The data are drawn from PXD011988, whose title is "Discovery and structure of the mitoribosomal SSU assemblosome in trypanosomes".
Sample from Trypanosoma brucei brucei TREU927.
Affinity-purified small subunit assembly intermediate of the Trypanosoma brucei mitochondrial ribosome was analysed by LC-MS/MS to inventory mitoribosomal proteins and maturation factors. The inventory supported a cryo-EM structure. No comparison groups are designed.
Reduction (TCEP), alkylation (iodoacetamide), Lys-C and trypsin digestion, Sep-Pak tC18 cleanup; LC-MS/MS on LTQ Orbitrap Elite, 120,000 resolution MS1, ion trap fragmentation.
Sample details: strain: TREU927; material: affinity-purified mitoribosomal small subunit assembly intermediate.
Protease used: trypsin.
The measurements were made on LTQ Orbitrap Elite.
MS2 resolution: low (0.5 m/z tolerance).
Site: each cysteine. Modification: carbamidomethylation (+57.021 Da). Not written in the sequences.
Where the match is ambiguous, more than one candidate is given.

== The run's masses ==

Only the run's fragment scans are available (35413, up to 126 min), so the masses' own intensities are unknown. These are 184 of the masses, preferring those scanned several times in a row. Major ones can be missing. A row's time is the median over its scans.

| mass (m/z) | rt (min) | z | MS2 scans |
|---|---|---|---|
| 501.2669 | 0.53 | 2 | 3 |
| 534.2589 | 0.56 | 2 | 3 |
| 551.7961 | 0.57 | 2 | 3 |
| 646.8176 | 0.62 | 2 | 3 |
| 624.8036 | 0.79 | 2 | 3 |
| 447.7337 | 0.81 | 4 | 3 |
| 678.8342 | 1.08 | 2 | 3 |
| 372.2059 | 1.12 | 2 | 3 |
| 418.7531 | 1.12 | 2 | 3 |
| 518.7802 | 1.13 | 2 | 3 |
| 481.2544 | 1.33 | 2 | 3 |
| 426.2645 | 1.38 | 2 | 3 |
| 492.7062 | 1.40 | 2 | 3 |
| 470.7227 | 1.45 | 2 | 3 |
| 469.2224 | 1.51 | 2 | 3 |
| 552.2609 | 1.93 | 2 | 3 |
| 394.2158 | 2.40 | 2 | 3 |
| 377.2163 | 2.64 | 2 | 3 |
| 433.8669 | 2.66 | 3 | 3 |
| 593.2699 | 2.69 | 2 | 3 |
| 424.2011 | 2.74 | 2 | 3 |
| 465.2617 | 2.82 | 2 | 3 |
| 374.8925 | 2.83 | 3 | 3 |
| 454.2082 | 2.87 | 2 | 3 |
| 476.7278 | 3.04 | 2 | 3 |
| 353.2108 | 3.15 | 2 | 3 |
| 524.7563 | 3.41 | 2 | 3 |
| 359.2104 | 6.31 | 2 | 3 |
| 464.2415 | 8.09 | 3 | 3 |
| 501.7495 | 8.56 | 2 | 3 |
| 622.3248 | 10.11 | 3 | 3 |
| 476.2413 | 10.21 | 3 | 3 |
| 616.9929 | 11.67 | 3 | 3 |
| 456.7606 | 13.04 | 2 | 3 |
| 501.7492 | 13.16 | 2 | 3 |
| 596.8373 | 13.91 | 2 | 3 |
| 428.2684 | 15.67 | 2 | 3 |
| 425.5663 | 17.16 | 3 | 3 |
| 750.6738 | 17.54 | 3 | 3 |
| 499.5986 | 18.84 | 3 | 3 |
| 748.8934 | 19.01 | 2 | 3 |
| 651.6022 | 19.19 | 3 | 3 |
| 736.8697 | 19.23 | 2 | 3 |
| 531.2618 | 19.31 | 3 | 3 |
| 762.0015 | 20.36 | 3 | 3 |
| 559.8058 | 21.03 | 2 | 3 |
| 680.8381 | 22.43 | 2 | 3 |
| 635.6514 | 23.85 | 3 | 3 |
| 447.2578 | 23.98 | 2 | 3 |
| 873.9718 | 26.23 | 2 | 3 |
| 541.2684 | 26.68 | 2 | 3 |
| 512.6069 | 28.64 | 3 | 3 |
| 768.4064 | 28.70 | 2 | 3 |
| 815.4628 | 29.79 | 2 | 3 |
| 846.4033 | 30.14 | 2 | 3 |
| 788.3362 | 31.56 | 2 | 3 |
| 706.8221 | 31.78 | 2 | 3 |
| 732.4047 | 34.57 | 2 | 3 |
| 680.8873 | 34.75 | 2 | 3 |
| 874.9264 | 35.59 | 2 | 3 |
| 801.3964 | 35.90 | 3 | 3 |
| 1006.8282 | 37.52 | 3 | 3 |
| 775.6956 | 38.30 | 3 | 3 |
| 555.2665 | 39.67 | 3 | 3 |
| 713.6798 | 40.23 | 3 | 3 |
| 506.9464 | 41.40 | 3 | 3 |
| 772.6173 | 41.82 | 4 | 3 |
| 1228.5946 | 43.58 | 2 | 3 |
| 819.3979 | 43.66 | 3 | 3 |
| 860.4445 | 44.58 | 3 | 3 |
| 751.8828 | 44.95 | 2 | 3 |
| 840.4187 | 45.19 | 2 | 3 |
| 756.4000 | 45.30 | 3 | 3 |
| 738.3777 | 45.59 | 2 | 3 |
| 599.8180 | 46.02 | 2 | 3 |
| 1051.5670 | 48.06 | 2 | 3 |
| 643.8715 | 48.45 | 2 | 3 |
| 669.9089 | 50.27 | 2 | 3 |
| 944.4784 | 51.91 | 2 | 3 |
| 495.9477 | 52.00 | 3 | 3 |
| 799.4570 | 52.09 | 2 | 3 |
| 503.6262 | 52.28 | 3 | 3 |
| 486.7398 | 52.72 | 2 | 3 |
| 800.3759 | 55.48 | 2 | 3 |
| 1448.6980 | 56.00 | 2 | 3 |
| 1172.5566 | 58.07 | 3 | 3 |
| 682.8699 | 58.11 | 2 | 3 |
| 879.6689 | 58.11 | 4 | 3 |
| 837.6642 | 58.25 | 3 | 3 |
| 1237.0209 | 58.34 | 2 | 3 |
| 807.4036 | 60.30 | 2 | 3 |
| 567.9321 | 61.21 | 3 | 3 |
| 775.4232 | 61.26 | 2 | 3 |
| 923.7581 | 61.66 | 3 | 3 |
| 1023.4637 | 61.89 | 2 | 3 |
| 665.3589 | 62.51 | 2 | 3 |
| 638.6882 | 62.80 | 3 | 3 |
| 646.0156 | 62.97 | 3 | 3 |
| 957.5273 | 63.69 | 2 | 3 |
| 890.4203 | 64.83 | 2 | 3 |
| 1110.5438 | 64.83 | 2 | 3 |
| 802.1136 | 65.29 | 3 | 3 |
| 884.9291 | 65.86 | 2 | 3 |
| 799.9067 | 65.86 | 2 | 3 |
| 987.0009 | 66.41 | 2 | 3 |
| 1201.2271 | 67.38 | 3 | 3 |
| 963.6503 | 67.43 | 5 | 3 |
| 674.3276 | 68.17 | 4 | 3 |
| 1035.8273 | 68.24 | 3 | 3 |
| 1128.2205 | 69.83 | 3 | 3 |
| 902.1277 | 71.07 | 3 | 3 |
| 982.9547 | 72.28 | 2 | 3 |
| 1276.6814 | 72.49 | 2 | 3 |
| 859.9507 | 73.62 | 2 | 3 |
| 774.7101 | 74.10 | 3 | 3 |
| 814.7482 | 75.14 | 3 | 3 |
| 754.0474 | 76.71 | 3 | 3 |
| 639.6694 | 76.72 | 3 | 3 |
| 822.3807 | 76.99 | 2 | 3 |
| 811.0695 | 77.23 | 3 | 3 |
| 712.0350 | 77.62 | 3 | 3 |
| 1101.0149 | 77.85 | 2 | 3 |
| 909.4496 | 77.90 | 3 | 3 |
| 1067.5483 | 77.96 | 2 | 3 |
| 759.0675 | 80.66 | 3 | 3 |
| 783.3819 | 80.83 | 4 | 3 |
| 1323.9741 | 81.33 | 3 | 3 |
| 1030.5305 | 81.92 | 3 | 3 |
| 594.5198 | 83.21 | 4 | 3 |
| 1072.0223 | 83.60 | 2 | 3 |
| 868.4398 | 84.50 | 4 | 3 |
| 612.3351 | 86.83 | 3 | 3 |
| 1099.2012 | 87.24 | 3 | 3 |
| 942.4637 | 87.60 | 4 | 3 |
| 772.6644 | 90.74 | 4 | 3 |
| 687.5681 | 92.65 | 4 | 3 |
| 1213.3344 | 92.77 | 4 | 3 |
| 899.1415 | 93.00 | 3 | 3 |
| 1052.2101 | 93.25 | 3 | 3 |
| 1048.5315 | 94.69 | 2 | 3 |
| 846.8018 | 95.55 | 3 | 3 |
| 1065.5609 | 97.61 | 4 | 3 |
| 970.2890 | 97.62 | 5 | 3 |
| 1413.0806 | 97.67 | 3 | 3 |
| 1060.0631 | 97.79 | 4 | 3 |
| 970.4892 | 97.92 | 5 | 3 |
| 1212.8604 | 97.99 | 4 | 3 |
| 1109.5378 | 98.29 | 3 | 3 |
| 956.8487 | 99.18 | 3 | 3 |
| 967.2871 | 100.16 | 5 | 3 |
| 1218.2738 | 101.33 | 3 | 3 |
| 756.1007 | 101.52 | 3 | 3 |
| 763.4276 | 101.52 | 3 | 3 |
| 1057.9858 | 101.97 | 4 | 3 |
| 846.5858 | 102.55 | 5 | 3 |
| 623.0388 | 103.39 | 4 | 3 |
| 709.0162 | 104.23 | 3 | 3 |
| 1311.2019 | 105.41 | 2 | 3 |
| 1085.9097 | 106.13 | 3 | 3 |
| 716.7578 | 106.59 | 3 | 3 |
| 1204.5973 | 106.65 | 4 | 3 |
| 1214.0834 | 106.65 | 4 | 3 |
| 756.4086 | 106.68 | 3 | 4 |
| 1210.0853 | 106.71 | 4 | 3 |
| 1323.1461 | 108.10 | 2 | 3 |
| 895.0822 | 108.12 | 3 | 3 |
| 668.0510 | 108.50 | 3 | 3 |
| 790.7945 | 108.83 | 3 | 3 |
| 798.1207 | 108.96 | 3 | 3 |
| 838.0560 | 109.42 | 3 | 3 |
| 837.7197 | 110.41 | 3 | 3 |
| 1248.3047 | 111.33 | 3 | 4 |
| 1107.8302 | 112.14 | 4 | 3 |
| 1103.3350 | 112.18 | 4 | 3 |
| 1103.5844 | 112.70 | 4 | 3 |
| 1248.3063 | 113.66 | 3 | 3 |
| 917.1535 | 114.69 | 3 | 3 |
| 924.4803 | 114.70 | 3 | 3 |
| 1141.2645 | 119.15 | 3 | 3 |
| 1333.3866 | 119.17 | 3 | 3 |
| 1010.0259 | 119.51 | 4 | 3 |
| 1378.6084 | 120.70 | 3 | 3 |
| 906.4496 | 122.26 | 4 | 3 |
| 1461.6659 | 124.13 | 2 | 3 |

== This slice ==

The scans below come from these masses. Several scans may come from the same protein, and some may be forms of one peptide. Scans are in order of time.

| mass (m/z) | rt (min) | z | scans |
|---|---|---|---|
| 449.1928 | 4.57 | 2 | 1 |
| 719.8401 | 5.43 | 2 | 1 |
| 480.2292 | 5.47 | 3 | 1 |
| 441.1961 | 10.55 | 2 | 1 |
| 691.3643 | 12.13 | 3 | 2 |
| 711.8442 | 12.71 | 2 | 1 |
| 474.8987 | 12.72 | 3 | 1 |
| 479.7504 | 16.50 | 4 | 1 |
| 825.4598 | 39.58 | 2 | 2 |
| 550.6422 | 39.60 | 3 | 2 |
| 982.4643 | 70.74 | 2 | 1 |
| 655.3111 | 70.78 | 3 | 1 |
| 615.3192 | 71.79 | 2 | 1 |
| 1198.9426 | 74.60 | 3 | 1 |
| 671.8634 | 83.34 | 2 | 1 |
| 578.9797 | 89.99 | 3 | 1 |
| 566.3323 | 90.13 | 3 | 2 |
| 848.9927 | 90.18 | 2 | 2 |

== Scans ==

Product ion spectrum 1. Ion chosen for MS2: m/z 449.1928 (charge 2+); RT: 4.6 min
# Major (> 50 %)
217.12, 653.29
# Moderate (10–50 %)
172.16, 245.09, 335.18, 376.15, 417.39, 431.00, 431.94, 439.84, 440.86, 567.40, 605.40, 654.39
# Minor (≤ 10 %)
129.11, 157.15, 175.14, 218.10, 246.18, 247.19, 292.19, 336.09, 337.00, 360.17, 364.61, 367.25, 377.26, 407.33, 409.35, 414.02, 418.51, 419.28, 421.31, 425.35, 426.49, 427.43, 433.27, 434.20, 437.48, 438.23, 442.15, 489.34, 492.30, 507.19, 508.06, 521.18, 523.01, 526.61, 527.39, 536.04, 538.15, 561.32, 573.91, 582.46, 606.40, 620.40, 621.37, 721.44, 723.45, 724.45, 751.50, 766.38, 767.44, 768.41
Sequence: MIDESM[Oxidation]R, probability 0.95
Annotated peaks:
y1 175.14
y3 409.35
y4 538.15
y5 653.29
y6 766.38
b2 245.09
b3 360.17
b4 489.34
y1-H2O 157.15
y4-NH3 521.18
a2 217.12
precursor-H2O 2+ 439.84
y5 M+1 654.39

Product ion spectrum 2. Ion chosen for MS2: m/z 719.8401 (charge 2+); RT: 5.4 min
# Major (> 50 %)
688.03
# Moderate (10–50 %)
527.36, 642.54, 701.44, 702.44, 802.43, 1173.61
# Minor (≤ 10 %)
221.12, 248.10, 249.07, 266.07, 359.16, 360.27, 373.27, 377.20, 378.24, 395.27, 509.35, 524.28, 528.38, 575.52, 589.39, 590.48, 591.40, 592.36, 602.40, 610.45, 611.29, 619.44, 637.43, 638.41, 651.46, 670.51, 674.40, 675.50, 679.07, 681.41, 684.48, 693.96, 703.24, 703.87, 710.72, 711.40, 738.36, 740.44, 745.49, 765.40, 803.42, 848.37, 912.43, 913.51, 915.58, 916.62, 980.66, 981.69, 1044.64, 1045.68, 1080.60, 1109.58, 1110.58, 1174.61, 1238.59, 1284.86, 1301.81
Sequence: HQEELGAM[Oxidation]PAPSR, probability 0.99
Annotated peaks:
y3 359.16
y5 527.36
y6 674.40
y7 745.49
y7 2+ 373.27
y8 802.43
y9 915.58
y10 1044.64
y11 1173.61
y12 1301.81
y12 2+ 651.46
b2 266.07
b3 395.27
b4 524.28
b5 637.43
b7 765.40
b8 912.43
b10 1080.60
y5-H2O 509.35
y12-H2O 2+ 642.54
b2-H2O 248.10
b2-NH3 249.07
b3-H2O 377.20
b5-H2O 619.44
y5 M+1 528.38
b5 M+1 638.41
y8 M+1 803.42
b8 M+1 913.51
y9 M+1 916.62
y10 M+1 1045.68
y11 M+1 1174.61

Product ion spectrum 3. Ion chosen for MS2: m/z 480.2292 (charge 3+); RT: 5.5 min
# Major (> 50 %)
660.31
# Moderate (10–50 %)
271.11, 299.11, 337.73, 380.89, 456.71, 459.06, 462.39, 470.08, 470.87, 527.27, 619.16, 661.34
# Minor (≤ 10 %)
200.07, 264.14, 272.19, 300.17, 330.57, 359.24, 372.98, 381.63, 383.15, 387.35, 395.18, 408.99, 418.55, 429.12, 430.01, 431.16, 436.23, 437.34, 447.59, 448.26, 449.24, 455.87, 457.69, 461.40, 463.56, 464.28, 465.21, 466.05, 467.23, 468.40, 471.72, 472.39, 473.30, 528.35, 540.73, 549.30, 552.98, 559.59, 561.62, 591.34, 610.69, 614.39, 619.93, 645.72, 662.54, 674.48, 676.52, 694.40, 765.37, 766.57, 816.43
Same neutral mass as scan 2, at another charge and at about the same time. Shared peaks include scan 2's b3, b7, y3, y5 and y6.
Sequence: HQEELGAM[Oxidation]PAPSR, probability 0.98
Annotated peaks:
y3 359.24
y5 527.27
y6 674.48
y6 2+ 337.73
b3 395.18
b6 694.40
b7 765.37
b8 2+ 456.71
b5-H2O 619.16
y5 M+1 528.35

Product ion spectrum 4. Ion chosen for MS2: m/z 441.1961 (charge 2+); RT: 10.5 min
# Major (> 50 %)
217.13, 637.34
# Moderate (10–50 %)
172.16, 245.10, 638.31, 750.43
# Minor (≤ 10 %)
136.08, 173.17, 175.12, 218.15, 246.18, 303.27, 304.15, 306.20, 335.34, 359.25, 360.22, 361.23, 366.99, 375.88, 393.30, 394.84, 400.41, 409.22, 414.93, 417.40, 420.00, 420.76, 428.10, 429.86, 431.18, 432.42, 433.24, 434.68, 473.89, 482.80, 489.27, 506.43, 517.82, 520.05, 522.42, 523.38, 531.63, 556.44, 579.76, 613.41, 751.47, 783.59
Compared with scan 1, the neutral mass is about 15.99 Da lighter. Recurring here: that scan's b2 and b3. Moved by the same mass: scan 1's y3 to 393.30, y4 to 522.42, y5 to 637.34, y6 to 750.43.
Sequence: MIDESMR, probability 0.99
Annotated peaks:
y3 393.30
y4 522.42
y5 637.34
y6 750.43
b2 245.10
b3 360.22
a2 217.13
precursor-H2O 2+ 432.42
b3 M+1 361.23
y4 M+1 523.38
y5 M+1 638.31
y6 M+1 751.47

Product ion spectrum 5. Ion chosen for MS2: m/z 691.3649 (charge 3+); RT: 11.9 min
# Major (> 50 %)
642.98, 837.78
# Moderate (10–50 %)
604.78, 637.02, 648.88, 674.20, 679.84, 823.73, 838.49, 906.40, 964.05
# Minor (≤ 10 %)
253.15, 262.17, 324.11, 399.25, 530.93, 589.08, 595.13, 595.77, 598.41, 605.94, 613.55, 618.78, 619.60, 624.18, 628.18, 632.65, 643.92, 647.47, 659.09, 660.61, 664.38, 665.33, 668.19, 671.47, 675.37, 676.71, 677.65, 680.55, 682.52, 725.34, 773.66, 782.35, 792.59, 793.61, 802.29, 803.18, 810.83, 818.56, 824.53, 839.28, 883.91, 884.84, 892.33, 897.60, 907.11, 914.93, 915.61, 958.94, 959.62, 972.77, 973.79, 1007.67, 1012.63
Sequence: RGIYRYPPGPPPPPGAHDK, probability 0.99
Annotated peaks:
y2 262.17
y3 399.25
y8 818.56
y9 915.61
y10 1012.63
y13 2+ 632.65
b7 906.40
b9 2+ 530.93
b15 2+ 802.29
b16 2+ 837.78
b18 3+ 642.98

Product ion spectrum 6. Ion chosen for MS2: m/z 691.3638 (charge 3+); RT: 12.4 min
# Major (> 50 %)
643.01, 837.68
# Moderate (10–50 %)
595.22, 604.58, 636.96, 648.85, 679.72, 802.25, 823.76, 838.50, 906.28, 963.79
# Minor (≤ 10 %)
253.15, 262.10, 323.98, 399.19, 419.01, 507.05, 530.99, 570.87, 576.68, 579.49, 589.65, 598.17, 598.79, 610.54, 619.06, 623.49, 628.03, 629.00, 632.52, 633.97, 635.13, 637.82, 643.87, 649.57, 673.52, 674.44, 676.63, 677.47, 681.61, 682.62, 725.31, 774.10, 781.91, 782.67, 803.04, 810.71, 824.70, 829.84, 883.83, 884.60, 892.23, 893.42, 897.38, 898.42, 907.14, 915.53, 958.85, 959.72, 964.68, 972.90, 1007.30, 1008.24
Same precursor as scan 5. Recurring here: that scan's b9 2+, b15 2+, b16 2+, b18 3+, y2, y3, y9 and y13 2+.
Sequence: RGIYRYPPGPPPPPGAHDK, probability 0.99
Annotated peaks:
y2 262.10
y3 399.19
y9 915.53
y13 2+ 632.52
b9 2+ 530.99
b10 2+ 579.49
b11 2+ 628.03
b15 2+ 802.25
b16 2+ 837.68
b17 3+ 604.58
b18 2+ 963.79
b18 3+ 643.01
b17 2+ or b7 906.28

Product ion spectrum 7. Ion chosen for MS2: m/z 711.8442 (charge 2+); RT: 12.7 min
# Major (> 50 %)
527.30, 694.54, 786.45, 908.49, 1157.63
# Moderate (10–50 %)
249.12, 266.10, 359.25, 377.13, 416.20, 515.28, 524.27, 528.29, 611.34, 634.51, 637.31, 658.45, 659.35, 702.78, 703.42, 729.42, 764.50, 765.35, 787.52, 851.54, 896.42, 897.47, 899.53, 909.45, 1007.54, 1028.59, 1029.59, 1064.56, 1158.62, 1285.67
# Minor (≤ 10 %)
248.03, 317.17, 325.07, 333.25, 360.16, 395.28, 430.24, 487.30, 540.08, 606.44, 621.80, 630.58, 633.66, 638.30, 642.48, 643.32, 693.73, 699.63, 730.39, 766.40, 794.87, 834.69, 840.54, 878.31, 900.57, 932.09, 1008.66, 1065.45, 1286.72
Against scan 2, the neutral mass is about 15.99 Da lighter. The peaks in common include scan 2's b2, b3, b4, b5, b7, y3 and y5. Moved by the same mass: scan 2's b8 to 896.42, b10 to 1064.56, y6 to 658.45, y7 to 729.42, y8 to 786.45.
Sequence: HQEELGAMPAPSR, probability 0.99
Annotated peaks:
y3 359.25
y4 430.24
y5 527.30
y6 658.45
y7 729.42
y8 786.45
y9 899.53
y10 1028.59
y11 1157.63
y12 1285.67
b2 266.10
b3 395.28
b4 524.27
b5 637.31
b6 694.54
b7 765.35
b8 896.42
b10 1064.56
y12-H2O 2+ 634.51
b2-H2O 248.03
b2-NH3 249.12
b3-H2O 377.13
precursor-H2O 2+ 702.78
y5 M+1 528.29
b5 M+1 638.30
y6 M+1 659.35
y7 M+1 730.39
b7 M+1 766.40
y8 M+1 787.52
b8 M+1 897.47
y9 M+1 900.57
y10 M+1 1029.59
b10 M+1 1065.45
y11 M+1 1158.62
y12 M+1 1286.72

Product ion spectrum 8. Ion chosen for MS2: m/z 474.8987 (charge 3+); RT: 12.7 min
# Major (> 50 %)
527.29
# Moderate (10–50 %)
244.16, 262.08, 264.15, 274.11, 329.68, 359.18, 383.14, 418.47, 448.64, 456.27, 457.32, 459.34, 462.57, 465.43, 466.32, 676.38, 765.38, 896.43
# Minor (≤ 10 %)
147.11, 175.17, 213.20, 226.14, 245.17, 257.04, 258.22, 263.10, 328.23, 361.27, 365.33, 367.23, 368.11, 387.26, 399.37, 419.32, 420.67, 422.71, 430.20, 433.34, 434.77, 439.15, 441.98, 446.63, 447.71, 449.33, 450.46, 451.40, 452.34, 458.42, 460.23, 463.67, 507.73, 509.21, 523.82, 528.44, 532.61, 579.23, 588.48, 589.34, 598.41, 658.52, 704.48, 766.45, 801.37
The same neutral mass as scan 7, in a different charge state and at about the same time. Recurring here: that scan's b7, b8, y3, y4 and y5.
Sequence: HQEELGAMPAPSR, probability 0.99
Annotated peaks:
y1 175.17
y2 262.08
y3 359.18
y4 430.20
y5 527.29
y5 2+ 264.15
y6 2+ 329.68
y7 2+ 365.33
b7 765.38
b7 2+ 383.14
b8 896.43
b8 2+ 448.64
y2-H2O 244.16
b6-H2O 676.38
a3 367.23
y5 M+1 528.44
b7 M+1 766.45

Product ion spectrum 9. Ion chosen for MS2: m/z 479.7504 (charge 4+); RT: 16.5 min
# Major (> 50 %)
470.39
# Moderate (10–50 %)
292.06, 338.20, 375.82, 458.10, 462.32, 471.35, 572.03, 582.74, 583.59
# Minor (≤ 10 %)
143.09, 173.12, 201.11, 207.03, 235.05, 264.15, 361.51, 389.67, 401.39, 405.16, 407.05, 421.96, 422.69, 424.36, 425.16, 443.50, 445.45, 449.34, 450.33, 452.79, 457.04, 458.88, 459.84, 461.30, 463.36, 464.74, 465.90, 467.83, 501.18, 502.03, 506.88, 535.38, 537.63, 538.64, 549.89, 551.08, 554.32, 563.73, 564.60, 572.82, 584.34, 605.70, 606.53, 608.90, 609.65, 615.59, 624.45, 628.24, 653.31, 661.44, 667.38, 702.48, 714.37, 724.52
Sequence: GIYRYPPGPPPPPGAHDK, probability 0.99
Annotated peaks:
y4 470.39
y6 624.45
y9 2+ 458.10
y10 3+ 338.20
y11 2+ 535.38
y16 3+ 582.74
b5 653.31
b6 2+ 375.82
b8 2+ 452.79
a2 143.09
a4 462.32
y4 M+1 471.35

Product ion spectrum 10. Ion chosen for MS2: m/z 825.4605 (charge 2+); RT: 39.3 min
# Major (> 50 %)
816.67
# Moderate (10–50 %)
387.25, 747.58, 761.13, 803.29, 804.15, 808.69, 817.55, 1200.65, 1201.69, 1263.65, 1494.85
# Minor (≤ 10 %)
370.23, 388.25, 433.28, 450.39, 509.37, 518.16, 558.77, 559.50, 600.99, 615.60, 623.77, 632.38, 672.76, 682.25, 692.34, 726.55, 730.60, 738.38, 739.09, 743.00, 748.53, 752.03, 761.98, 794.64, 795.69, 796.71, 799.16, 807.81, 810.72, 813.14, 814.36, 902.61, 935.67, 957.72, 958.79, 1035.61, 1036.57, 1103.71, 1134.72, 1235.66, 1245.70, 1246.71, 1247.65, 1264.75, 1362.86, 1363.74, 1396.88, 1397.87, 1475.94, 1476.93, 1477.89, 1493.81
Sequence: RPPVPGGSWTVEVLR, probability 0.99
Annotated peaks:
y3 387.25
y5 615.60
y7 902.61
y10 1103.71
y11 1200.65
y11 2+ 600.99
y13 1396.88
y14 1493.81
y14 2+ 747.58
b4 450.39
b10 1035.61
b11 1134.72
b12 1263.65
b13 1362.86
y3-NH3 370.23
y14-NH3 1476.93
b4-NH3 433.28
b12-H2O 1245.70
b12-NH3 1246.71
a12 1235.66
precursor-H2O 2+ 816.67
y3 M+1 388.25
y11 M+1 1201.69
b12-NH3 M+1 1247.65
b12 M+1 1264.75
b13 M+1 1363.74
y13 M+1 1397.87
y14-NH3 M+1 1477.89

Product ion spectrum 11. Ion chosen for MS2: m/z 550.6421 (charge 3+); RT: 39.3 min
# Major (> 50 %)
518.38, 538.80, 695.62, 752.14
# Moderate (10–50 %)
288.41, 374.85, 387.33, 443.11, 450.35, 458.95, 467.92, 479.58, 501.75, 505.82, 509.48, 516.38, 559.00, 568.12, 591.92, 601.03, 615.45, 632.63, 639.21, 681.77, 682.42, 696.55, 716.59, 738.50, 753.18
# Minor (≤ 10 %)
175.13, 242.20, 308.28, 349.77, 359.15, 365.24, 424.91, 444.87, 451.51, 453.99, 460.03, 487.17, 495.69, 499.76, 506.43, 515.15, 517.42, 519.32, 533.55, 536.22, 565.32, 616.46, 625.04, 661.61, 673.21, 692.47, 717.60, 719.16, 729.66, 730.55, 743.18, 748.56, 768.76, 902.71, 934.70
The same neutral mass as scan 10, in a different charge state and at about the same time. The peaks in common include that scan's b4, y3, y5, y7 and y11 2+.
Sequence: RPPVPGGSWTVEVLR, probability 0.99
Annotated peaks:
y1 175.13
y3 387.33
y4 516.38
y5 615.45
y5 2+ 308.28
y6 716.59
y7 902.71
y8 2+ 495.69
y11 2+ 601.03
b4 450.35
b8 748.56
b8 2+ 374.85
b9 2+ 467.92
b10 2+ 518.38
b11 2+ 568.12
b12 2+ 632.63
b13 2+ 681.77
b14 2+ 738.50
y11-H2O 2+ 591.92
b9-H2O 2+ 458.95
b10-H2O 2+ 509.48
b11-H2O 2+ 559.00
b4 M+1 451.51
y4 M+1 517.42
y5 M+1 616.46
y6 M+1 717.60

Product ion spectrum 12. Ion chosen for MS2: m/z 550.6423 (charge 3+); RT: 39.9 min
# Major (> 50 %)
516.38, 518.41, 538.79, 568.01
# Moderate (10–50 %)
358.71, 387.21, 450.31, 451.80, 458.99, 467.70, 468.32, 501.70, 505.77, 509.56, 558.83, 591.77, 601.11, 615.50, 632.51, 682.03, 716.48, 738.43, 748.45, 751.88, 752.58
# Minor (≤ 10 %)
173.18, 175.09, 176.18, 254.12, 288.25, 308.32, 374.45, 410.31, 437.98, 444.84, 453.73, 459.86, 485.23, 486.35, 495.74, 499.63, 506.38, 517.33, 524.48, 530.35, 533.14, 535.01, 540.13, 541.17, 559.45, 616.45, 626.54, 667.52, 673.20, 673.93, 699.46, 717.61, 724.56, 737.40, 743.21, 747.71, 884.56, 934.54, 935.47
Same precursor as scan 11. Recurring here: that scan's b13 2+, y1, y3, y4, y5, y5 2+, y6 and y11 2+.
Sequence: RPPVPGGSWTVEVLR, probability 0.99
Annotated peaks:
y1 175.09
y2 288.25
y3 387.21
y4 516.38
y5 615.50
y5 2+ 308.32
y6 716.48
y6 2+ 358.71
y7 2+ 451.80
y11 2+ 601.11
b2 254.12
b4 450.31
b8 748.45
b9 934.54
b9 2+ 467.70
b10 2+ 518.41
b11 2+ 568.01
b12 2+ 632.51
b13 2+ 682.03
y7-H2O 884.56
b5-NH3 530.35
b9-H2O 2+ 458.99
b10-H2O 2+ 509.56
b11-H2O 2+ 558.83
b14 2+ or y14-H2O 2+ 738.43
y4 M+1 517.33
y5 M+1 616.45
y6 M+1 717.61
b9 M+1 935.47

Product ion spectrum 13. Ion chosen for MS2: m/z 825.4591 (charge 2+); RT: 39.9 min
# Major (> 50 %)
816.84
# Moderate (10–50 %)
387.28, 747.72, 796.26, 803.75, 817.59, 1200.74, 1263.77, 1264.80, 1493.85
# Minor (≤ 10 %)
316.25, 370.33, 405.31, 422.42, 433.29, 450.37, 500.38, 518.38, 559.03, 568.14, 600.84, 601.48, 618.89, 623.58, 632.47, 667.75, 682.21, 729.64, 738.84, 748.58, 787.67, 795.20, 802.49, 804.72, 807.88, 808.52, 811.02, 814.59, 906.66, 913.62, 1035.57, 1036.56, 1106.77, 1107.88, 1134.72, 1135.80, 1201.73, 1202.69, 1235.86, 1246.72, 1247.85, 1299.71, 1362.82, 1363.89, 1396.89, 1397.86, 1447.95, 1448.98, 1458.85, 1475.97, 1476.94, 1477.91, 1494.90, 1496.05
The same neutral mass as scan 11, in a different charge state. Shared peaks include scan 11's b4, b12 2+, y3 and y11 2+.
Sequence: RPPVPGGSWTVEVLR, probability 0.99
Annotated peaks:
y3 387.28
y11 1200.74
y11 2+ 600.84
y12 1299.71
y13 1396.89
y14 1493.85
y14 2+ 747.72
b4 450.37
b10 1035.57
b11 1134.72
b12 1263.77
b12 2+ 632.47
b13 1362.82
b14 1475.97
y3-NH3 370.33
b4-NH3 433.29
b12-NH3 1246.72
b14-NH3 1458.85
a4 422.42
a9 906.66
a11 1106.77
a14 1447.95
precursor-H2O 2+ 816.84
b10 M+1 1036.56
y11 M+1 1201.73
b12-NH3 M+1 1247.85
b12 M+1 1264.80
b13 M+1 1363.89
y13 M+1 1397.86
y14 M+1 1494.90

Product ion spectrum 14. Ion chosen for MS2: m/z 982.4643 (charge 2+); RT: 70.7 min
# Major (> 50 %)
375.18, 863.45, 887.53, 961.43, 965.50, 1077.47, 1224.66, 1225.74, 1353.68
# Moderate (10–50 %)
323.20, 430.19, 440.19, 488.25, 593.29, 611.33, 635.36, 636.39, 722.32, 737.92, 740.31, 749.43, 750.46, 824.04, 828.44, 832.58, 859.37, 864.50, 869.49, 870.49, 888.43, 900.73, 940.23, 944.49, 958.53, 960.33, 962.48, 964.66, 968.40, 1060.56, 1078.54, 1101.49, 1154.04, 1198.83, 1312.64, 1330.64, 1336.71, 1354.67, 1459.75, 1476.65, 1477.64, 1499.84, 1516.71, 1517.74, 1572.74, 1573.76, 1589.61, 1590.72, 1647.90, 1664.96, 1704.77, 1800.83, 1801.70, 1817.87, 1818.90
Sequence: SAAAFYEFVDNNFLNNK, probability 0.99
Annotated peaks:
y3 375.18
y4 488.25
y5 635.36
y6 749.43
y7 863.45
y9 1077.47
y10 1224.66
y11 1353.68
y12 1516.71
y13 2+ 832.58
b6 611.33
b7 740.31
b8 887.53
b10 1101.49
b13 1476.65
b14 1589.61
b16 1817.87
y8-NH3 961.43
y9-NH3 1060.56
y11-NH3 1336.71
b5-H2O 430.19
b6-H2O 593.29
b7-H2O 722.32
b8-H2O 869.49
b12-NH3 1312.64
b14-NH3 1572.74
b16-NH3 1800.83
y5 M+1 636.39
y6 M+1 750.46
y7 M+1 864.50
b8-H2O M+1 870.49
b8 M+1 888.43
y8-NH3 M+1 962.48
y9 M+1 1078.54
y10 M+1 1225.74
y11 M+1 1354.67
y12 M+1 1517.74
b14-NH3 M+1 1573.76
b14 M+1 1590.72
b16-NH3 M+1 1801.70
b16 M+1 1818.90

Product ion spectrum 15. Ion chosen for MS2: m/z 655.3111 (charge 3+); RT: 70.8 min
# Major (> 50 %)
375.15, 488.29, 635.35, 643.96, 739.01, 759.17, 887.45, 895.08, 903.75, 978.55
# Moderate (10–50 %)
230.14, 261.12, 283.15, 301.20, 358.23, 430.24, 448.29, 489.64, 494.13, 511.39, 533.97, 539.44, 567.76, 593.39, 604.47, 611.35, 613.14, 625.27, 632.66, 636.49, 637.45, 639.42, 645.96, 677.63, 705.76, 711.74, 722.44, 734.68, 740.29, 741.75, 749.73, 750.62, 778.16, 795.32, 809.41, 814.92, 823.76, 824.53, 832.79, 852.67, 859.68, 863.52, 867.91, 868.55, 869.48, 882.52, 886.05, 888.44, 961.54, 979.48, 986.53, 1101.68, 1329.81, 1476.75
The same neutral mass as scan 14, at another charge and at about the same time. The peaks in common include scan 14's b8, b10, b13, y3, y4, y5, y7 and y13 2+.
Sequence: SAAAFYEFVDNNFLNNK, probability 0.99
Annotated peaks:
y2 261.12
y3 375.15
y4 488.29
y5 635.35
y7 863.52
y8 978.55
y8 2+ 489.64
y9 2+ 539.44
y10 2+ 613.14
y11 2+ 677.63
y12 2+ 759.17
y13 2+ 832.79
y14 2+ 867.91
y15 2+ 903.75
b3 230.14
b4 301.20
b5 448.29
b6 611.35
b7 740.29
b8 887.45
b9 986.53
b9 2+ 494.13
b10 1101.68
b13 1476.75
b13 2+ 739.01
b14 2+ 795.32
b15 2+ 852.67
y3-NH3 358.23
y8-NH3 961.54
b4-H2O 283.15
b5-H2O 430.24
b6-H2O 593.39
b7-H2O 722.44
b8-H2O 869.48
y5 M+1 636.49
b8 M+1 888.44
y8 M+1 979.48

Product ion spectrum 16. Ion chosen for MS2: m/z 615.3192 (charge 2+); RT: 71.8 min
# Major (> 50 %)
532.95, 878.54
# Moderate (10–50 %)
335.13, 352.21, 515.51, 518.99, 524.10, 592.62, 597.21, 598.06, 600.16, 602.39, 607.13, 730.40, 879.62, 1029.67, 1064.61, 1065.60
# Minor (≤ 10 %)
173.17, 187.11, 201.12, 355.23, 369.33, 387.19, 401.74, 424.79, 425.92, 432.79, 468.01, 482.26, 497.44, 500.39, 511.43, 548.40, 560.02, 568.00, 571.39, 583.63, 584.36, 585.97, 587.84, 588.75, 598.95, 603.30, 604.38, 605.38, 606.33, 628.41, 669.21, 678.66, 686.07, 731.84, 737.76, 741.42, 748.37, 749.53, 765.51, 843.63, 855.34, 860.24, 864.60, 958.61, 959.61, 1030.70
Sequence: SLADLQHIWF, probability 0.99
Annotated peaks:
y2 352.21
y4 602.39
y5 730.40
y6 843.63
y7 958.61
y8 1029.67
y8 2+ 515.51
b2 201.12
b4 387.19
b5 500.39
b6 628.41
b7 765.51
b8 878.54
b9 1064.61
b9 2+ 532.95
y4-H2O 584.36
b4-H2O 369.33
b5-H2O 482.26
b7-NH3 748.37
a2 173.17
precursor-NH3 2+ 607.13
b8 M+1 879.62
y7 M+1 959.61
y8 M+1 1030.70
b9 M+1 1065.60

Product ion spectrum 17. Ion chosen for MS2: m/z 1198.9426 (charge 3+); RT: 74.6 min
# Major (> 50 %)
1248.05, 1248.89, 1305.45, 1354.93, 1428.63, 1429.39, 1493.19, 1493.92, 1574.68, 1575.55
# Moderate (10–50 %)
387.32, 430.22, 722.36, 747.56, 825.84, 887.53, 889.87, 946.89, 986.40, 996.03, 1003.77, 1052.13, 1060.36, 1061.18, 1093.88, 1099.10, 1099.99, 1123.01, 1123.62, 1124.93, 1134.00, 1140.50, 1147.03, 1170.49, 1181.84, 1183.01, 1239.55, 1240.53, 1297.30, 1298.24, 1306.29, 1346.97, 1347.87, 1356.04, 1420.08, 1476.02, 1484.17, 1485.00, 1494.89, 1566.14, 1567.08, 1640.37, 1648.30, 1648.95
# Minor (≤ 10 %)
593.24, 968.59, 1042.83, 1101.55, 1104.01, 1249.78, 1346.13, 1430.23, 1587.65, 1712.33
Against scan 14, the neutral mass is about 1630.89 Da heavier. The peaks in common include that scan's b8 and b10. Shifted by that mass, divided by the ion's charge: that scan's y13 2+ to 1648.30 (y28 2+ here).
Sequence: SAAAFYEFVDNNFLNNKRPPVPGGSWTVEVLR, probability 0.99
Annotated peaks:
y3 387.32
y14 1493.92
y14 2+ 747.56
y16 2+ 889.87
y18 2+ 1003.77
y19 2+ 1060.36
y20 2+ 1134.00
y22 2+ 1248.05
y23 2+ 1305.45
y24 2+ 1354.93
y25 2+ 1428.63
y26 2+ 1493.19
y27 2+ 1574.68
y28 2+ 1648.30
y28 3+ 1099.10
y29 3+ 1123.01
b8 887.53
b9 986.40
b10 1101.55
b19 2+ 1099.99
y21-H2O 2+ 1181.84
b5-H2O 430.22
b6-H2O 593.24
b7-H2O 722.36
b9-H2O 968.59
y17 2+ or y25-H2O 3+ 946.89
y14 M+1 1494.89

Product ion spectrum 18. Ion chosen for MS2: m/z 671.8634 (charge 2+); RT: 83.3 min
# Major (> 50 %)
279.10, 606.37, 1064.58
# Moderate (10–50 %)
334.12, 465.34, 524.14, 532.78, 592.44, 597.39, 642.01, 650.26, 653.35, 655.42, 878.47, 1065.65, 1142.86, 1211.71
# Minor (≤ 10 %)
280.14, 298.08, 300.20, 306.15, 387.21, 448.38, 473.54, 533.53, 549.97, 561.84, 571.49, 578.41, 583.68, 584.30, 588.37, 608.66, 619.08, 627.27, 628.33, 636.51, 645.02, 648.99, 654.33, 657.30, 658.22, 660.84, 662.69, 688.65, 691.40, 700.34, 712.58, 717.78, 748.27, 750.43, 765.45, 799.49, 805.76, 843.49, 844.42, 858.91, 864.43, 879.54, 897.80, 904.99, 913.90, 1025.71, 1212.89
Compared with scan 16, the neutral mass is about 113.09 Da heavier. Recurring here: scan 16's b4, b7, b8 and b9. Shifted by that mass: scan 16's y2 to 465.34 (y3 here), y5 to 843.49 (y6 here), y8 to 1142.86 (y9 here).
Sequence: SLADLQHIWFL, probability 0.99
Annotated peaks:
y2 279.10
y3 465.34
y4 578.41
y6 843.49
y9 1142.86
b4 387.21
b7 765.45
b8 878.47
b9 1064.58
b10 1211.71
b10 2+ 606.37
b8 M+1 879.54
b9 M+1 1065.65
b10 M+1 1212.89

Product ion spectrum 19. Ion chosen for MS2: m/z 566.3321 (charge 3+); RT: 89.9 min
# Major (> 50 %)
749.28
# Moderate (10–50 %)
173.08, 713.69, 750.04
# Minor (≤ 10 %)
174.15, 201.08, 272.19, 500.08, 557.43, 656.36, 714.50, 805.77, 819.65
Compared with scan 16, this peptide measures about 467.35 Da heavier. The peaks in common include that scan's b2 and b5. Shifted by that mass, divided by the ion's charge: scan 16's y8 2+ to 749.28 (y12 2+ here).
Sequence: SLADLQHIWFLLLK, probability 0.90
Annotated peaks:
y10 2+ 656.36
y11 2+ 713.69
y12 2+ 749.28
b2 201.08
b3 272.19
b5 500.08
a2 173.08

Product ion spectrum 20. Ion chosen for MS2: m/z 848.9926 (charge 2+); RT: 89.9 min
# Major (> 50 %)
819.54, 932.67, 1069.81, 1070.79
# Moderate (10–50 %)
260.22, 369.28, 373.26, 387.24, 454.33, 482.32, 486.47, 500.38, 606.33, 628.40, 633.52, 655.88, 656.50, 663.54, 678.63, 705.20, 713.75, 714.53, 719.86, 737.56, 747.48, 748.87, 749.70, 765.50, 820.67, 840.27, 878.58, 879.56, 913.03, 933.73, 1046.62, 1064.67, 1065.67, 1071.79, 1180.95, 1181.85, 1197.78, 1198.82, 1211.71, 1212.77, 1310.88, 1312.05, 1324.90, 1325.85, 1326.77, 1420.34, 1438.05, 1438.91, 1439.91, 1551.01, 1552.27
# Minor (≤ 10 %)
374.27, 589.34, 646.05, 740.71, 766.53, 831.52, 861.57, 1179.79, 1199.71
The same neutral mass as scan 19, at another charge and at about the same time. Shared peaks include that scan's b5, y11 2+ and y12 2+.
Sequence: SLADLQHIWFLLLK, probability 0.99
Annotated peaks:
y2 260.22
y3 373.26
y4 486.47
y5 633.52
y6 819.54
y7 932.67
y8 1069.81
y9 1197.78
y10 1310.88
y11 2+ 713.75
y12 2+ 748.87
b4 387.24
b5 500.38
b6 628.40
b7 765.50
b8 878.58
b9 1064.67
b10 1211.71
b11 1324.90
b13 1551.01
y9-H2O 1179.79
b4-H2O 369.28
b5-H2O 482.32
b7-H2O 747.48
b8-NH3 861.57
b9-H2O 1046.62
precursor-H2O 2+ 840.27
b7 M+1 766.53
y6 M+1 820.67
b8 M+1 879.56
y7 M+1 933.73
y8 M+1 1070.79
y9 M+1 1198.82
b10 M+1 1212.77
y10 M+1 1312.05
b11 M+1 1325.85

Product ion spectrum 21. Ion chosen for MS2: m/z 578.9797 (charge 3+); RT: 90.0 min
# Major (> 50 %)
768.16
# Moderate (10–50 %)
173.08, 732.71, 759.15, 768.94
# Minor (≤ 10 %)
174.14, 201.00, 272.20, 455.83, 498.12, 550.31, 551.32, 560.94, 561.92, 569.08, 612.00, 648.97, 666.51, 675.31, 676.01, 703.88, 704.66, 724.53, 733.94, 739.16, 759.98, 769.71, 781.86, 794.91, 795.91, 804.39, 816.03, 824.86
Sequence: SLADLQHIWFLLLK and a calcium ion in place of two protons (+37.947 Da), position not fixed by the fragments, probability 0.40
Annotated peaks:
y11 2+ 732.71
y12 2+ 768.16
y13 2+ 824.86
y13 3+ 550.31
b2 201.00
b6 666.51
y12-H2O 2+ 759.15
a2 173.08

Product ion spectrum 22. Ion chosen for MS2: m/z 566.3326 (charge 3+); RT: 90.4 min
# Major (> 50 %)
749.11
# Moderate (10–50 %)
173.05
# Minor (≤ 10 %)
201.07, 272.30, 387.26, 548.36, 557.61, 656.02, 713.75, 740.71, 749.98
The same precursor as scan 19. Recurring here: that scan's b2, b3, y10 2+, y11 2+ and y12 2+.
Sequence: SLADLQHIWFLLLK, probability 0.60
Annotated peaks:
y10 2+ 656.02
y11 2+ 713.75
y12 2+ 749.11
b2 201.07
b3 272.30
b4 387.26
a2 173.05

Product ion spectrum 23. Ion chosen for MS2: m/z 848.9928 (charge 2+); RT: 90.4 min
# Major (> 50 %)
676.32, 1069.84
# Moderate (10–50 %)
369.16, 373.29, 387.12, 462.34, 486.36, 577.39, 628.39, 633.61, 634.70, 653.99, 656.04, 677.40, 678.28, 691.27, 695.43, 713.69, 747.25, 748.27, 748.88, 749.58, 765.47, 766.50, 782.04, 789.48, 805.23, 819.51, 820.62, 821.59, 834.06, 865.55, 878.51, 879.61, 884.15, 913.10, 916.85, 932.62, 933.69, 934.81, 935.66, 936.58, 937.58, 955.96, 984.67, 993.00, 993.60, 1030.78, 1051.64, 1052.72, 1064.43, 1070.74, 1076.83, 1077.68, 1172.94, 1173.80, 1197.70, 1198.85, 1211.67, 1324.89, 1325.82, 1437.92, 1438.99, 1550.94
The same precursor as scan 20. Recurring here: scan 20's y4, y5, y6, y7, y8, y9, y11 2+ and y12 2+.
Sequence: SLADLQHIWFLLLK, probability 0.99
Annotated peaks:
y3 373.29
y4 486.36
y5 633.61
y6 819.51
y7 932.62
y8 1069.84
y9 1197.70
y10 2+ 656.04
y11 2+ 713.69
y12 2+ 748.88
b4 387.12
b6 628.39
b7 765.47
b8 878.51
b9 1064.43
b10 1211.67
b11 1324.89
b12 1437.92
b13 1550.94
b4-H2O 369.16
y5 M+1 634.70
y6 M+1 820.62
b8 M+1 879.61
y7 M+1 933.69
y8 M+1 1070.74
y9 M+1 1198.85
b11 M+1 1325.82
b12 M+1 1438.99

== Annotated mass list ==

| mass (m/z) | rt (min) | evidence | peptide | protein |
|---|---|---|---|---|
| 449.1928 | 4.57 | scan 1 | MIDESM[Oxidation]R | Large ribosomal subunit protein uL29m (Q38EM7) |
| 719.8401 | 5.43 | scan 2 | HQEELGAM[Oxidation]PAPSR | Large ribosomal subunit protein uL29m (Q38EM7) |
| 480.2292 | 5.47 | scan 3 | HQEELGAM[Oxidation]PAPSR | Large ribosomal subunit protein uL29m (Q38EM7) |
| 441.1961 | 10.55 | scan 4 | MIDESMR | Large ribosomal subunit protein uL29m (Q38EM7) |
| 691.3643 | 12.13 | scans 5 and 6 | RGIYRYPPGPPPPPGAHDK | Large ribosomal subunit protein uL29m (Q38EM7) |
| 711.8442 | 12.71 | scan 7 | HQEELGAMPAPSR | Large ribosomal subunit protein uL29m (Q38EM7) |
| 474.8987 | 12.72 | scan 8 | HQEELGAMPAPSR | Large ribosomal subunit protein uL29m (Q38EM7) |
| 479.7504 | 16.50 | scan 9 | GIYRYPPGPPPPPGAHDK | Large ribosomal subunit protein uL29m (Q38EM7) |
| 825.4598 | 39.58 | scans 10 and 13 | RPPVPGGSWTVEVLR | Large ribosomal subunit protein uL29m (Q38EM7) |
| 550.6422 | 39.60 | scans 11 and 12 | RPPVPGGSWTVEVLR | Large ribosomal subunit protein uL29m (Q38EM7) |
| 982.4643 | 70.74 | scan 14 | SAAAFYEFVDNNFLNNK | Large ribosomal subunit protein uL29m (Q38EM7) |
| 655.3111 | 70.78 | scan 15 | SAAAFYEFVDNNFLNNK | Large ribosomal subunit protein uL29m (Q38EM7) |
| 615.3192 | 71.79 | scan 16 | SLADLQHIWF | Large ribosomal subunit protein uL29m (Q38EM7) |
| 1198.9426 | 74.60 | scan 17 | SAAAFYEFVDNNFLNNKRPPVPGGSWTVEVLR | Large ribosomal subunit protein uL29m (Q38EM7) |
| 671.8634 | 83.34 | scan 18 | SLADLQHIWFL | Large ribosomal subunit protein uL29m (Q38EM7) |
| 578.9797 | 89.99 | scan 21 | SLADLQHIWFLLLK with a calcium ion in place of two protons (+37.947 Da); the site is not settled (only a guess) | Large ribosomal subunit protein uL29m (Q38EM7), if the peptide is right |
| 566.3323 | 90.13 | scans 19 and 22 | SLADLQHIWFLLLK | Large ribosomal subunit protein uL29m (Q38EM7) |
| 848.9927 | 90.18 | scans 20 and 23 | SLADLQHIWFLLLK | Large ribosomal subunit protein uL29m (Q38EM7) |

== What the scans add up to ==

- Scans 1, 2, 3, 4, 5, 6, 7, 8, 9, 10, 11, 12, 13, 14, 15, 16, 17, 18, 19, 20 and 23: 10 peptides of Large ribosomal subunit protein uL29m (Tb09.160.5240, Q38EM7). These scans cover residues 9-40, 43-56, 71-83, 86-92 and 119-137 of its 471 residues. Scans 21 and 22 may belong here too.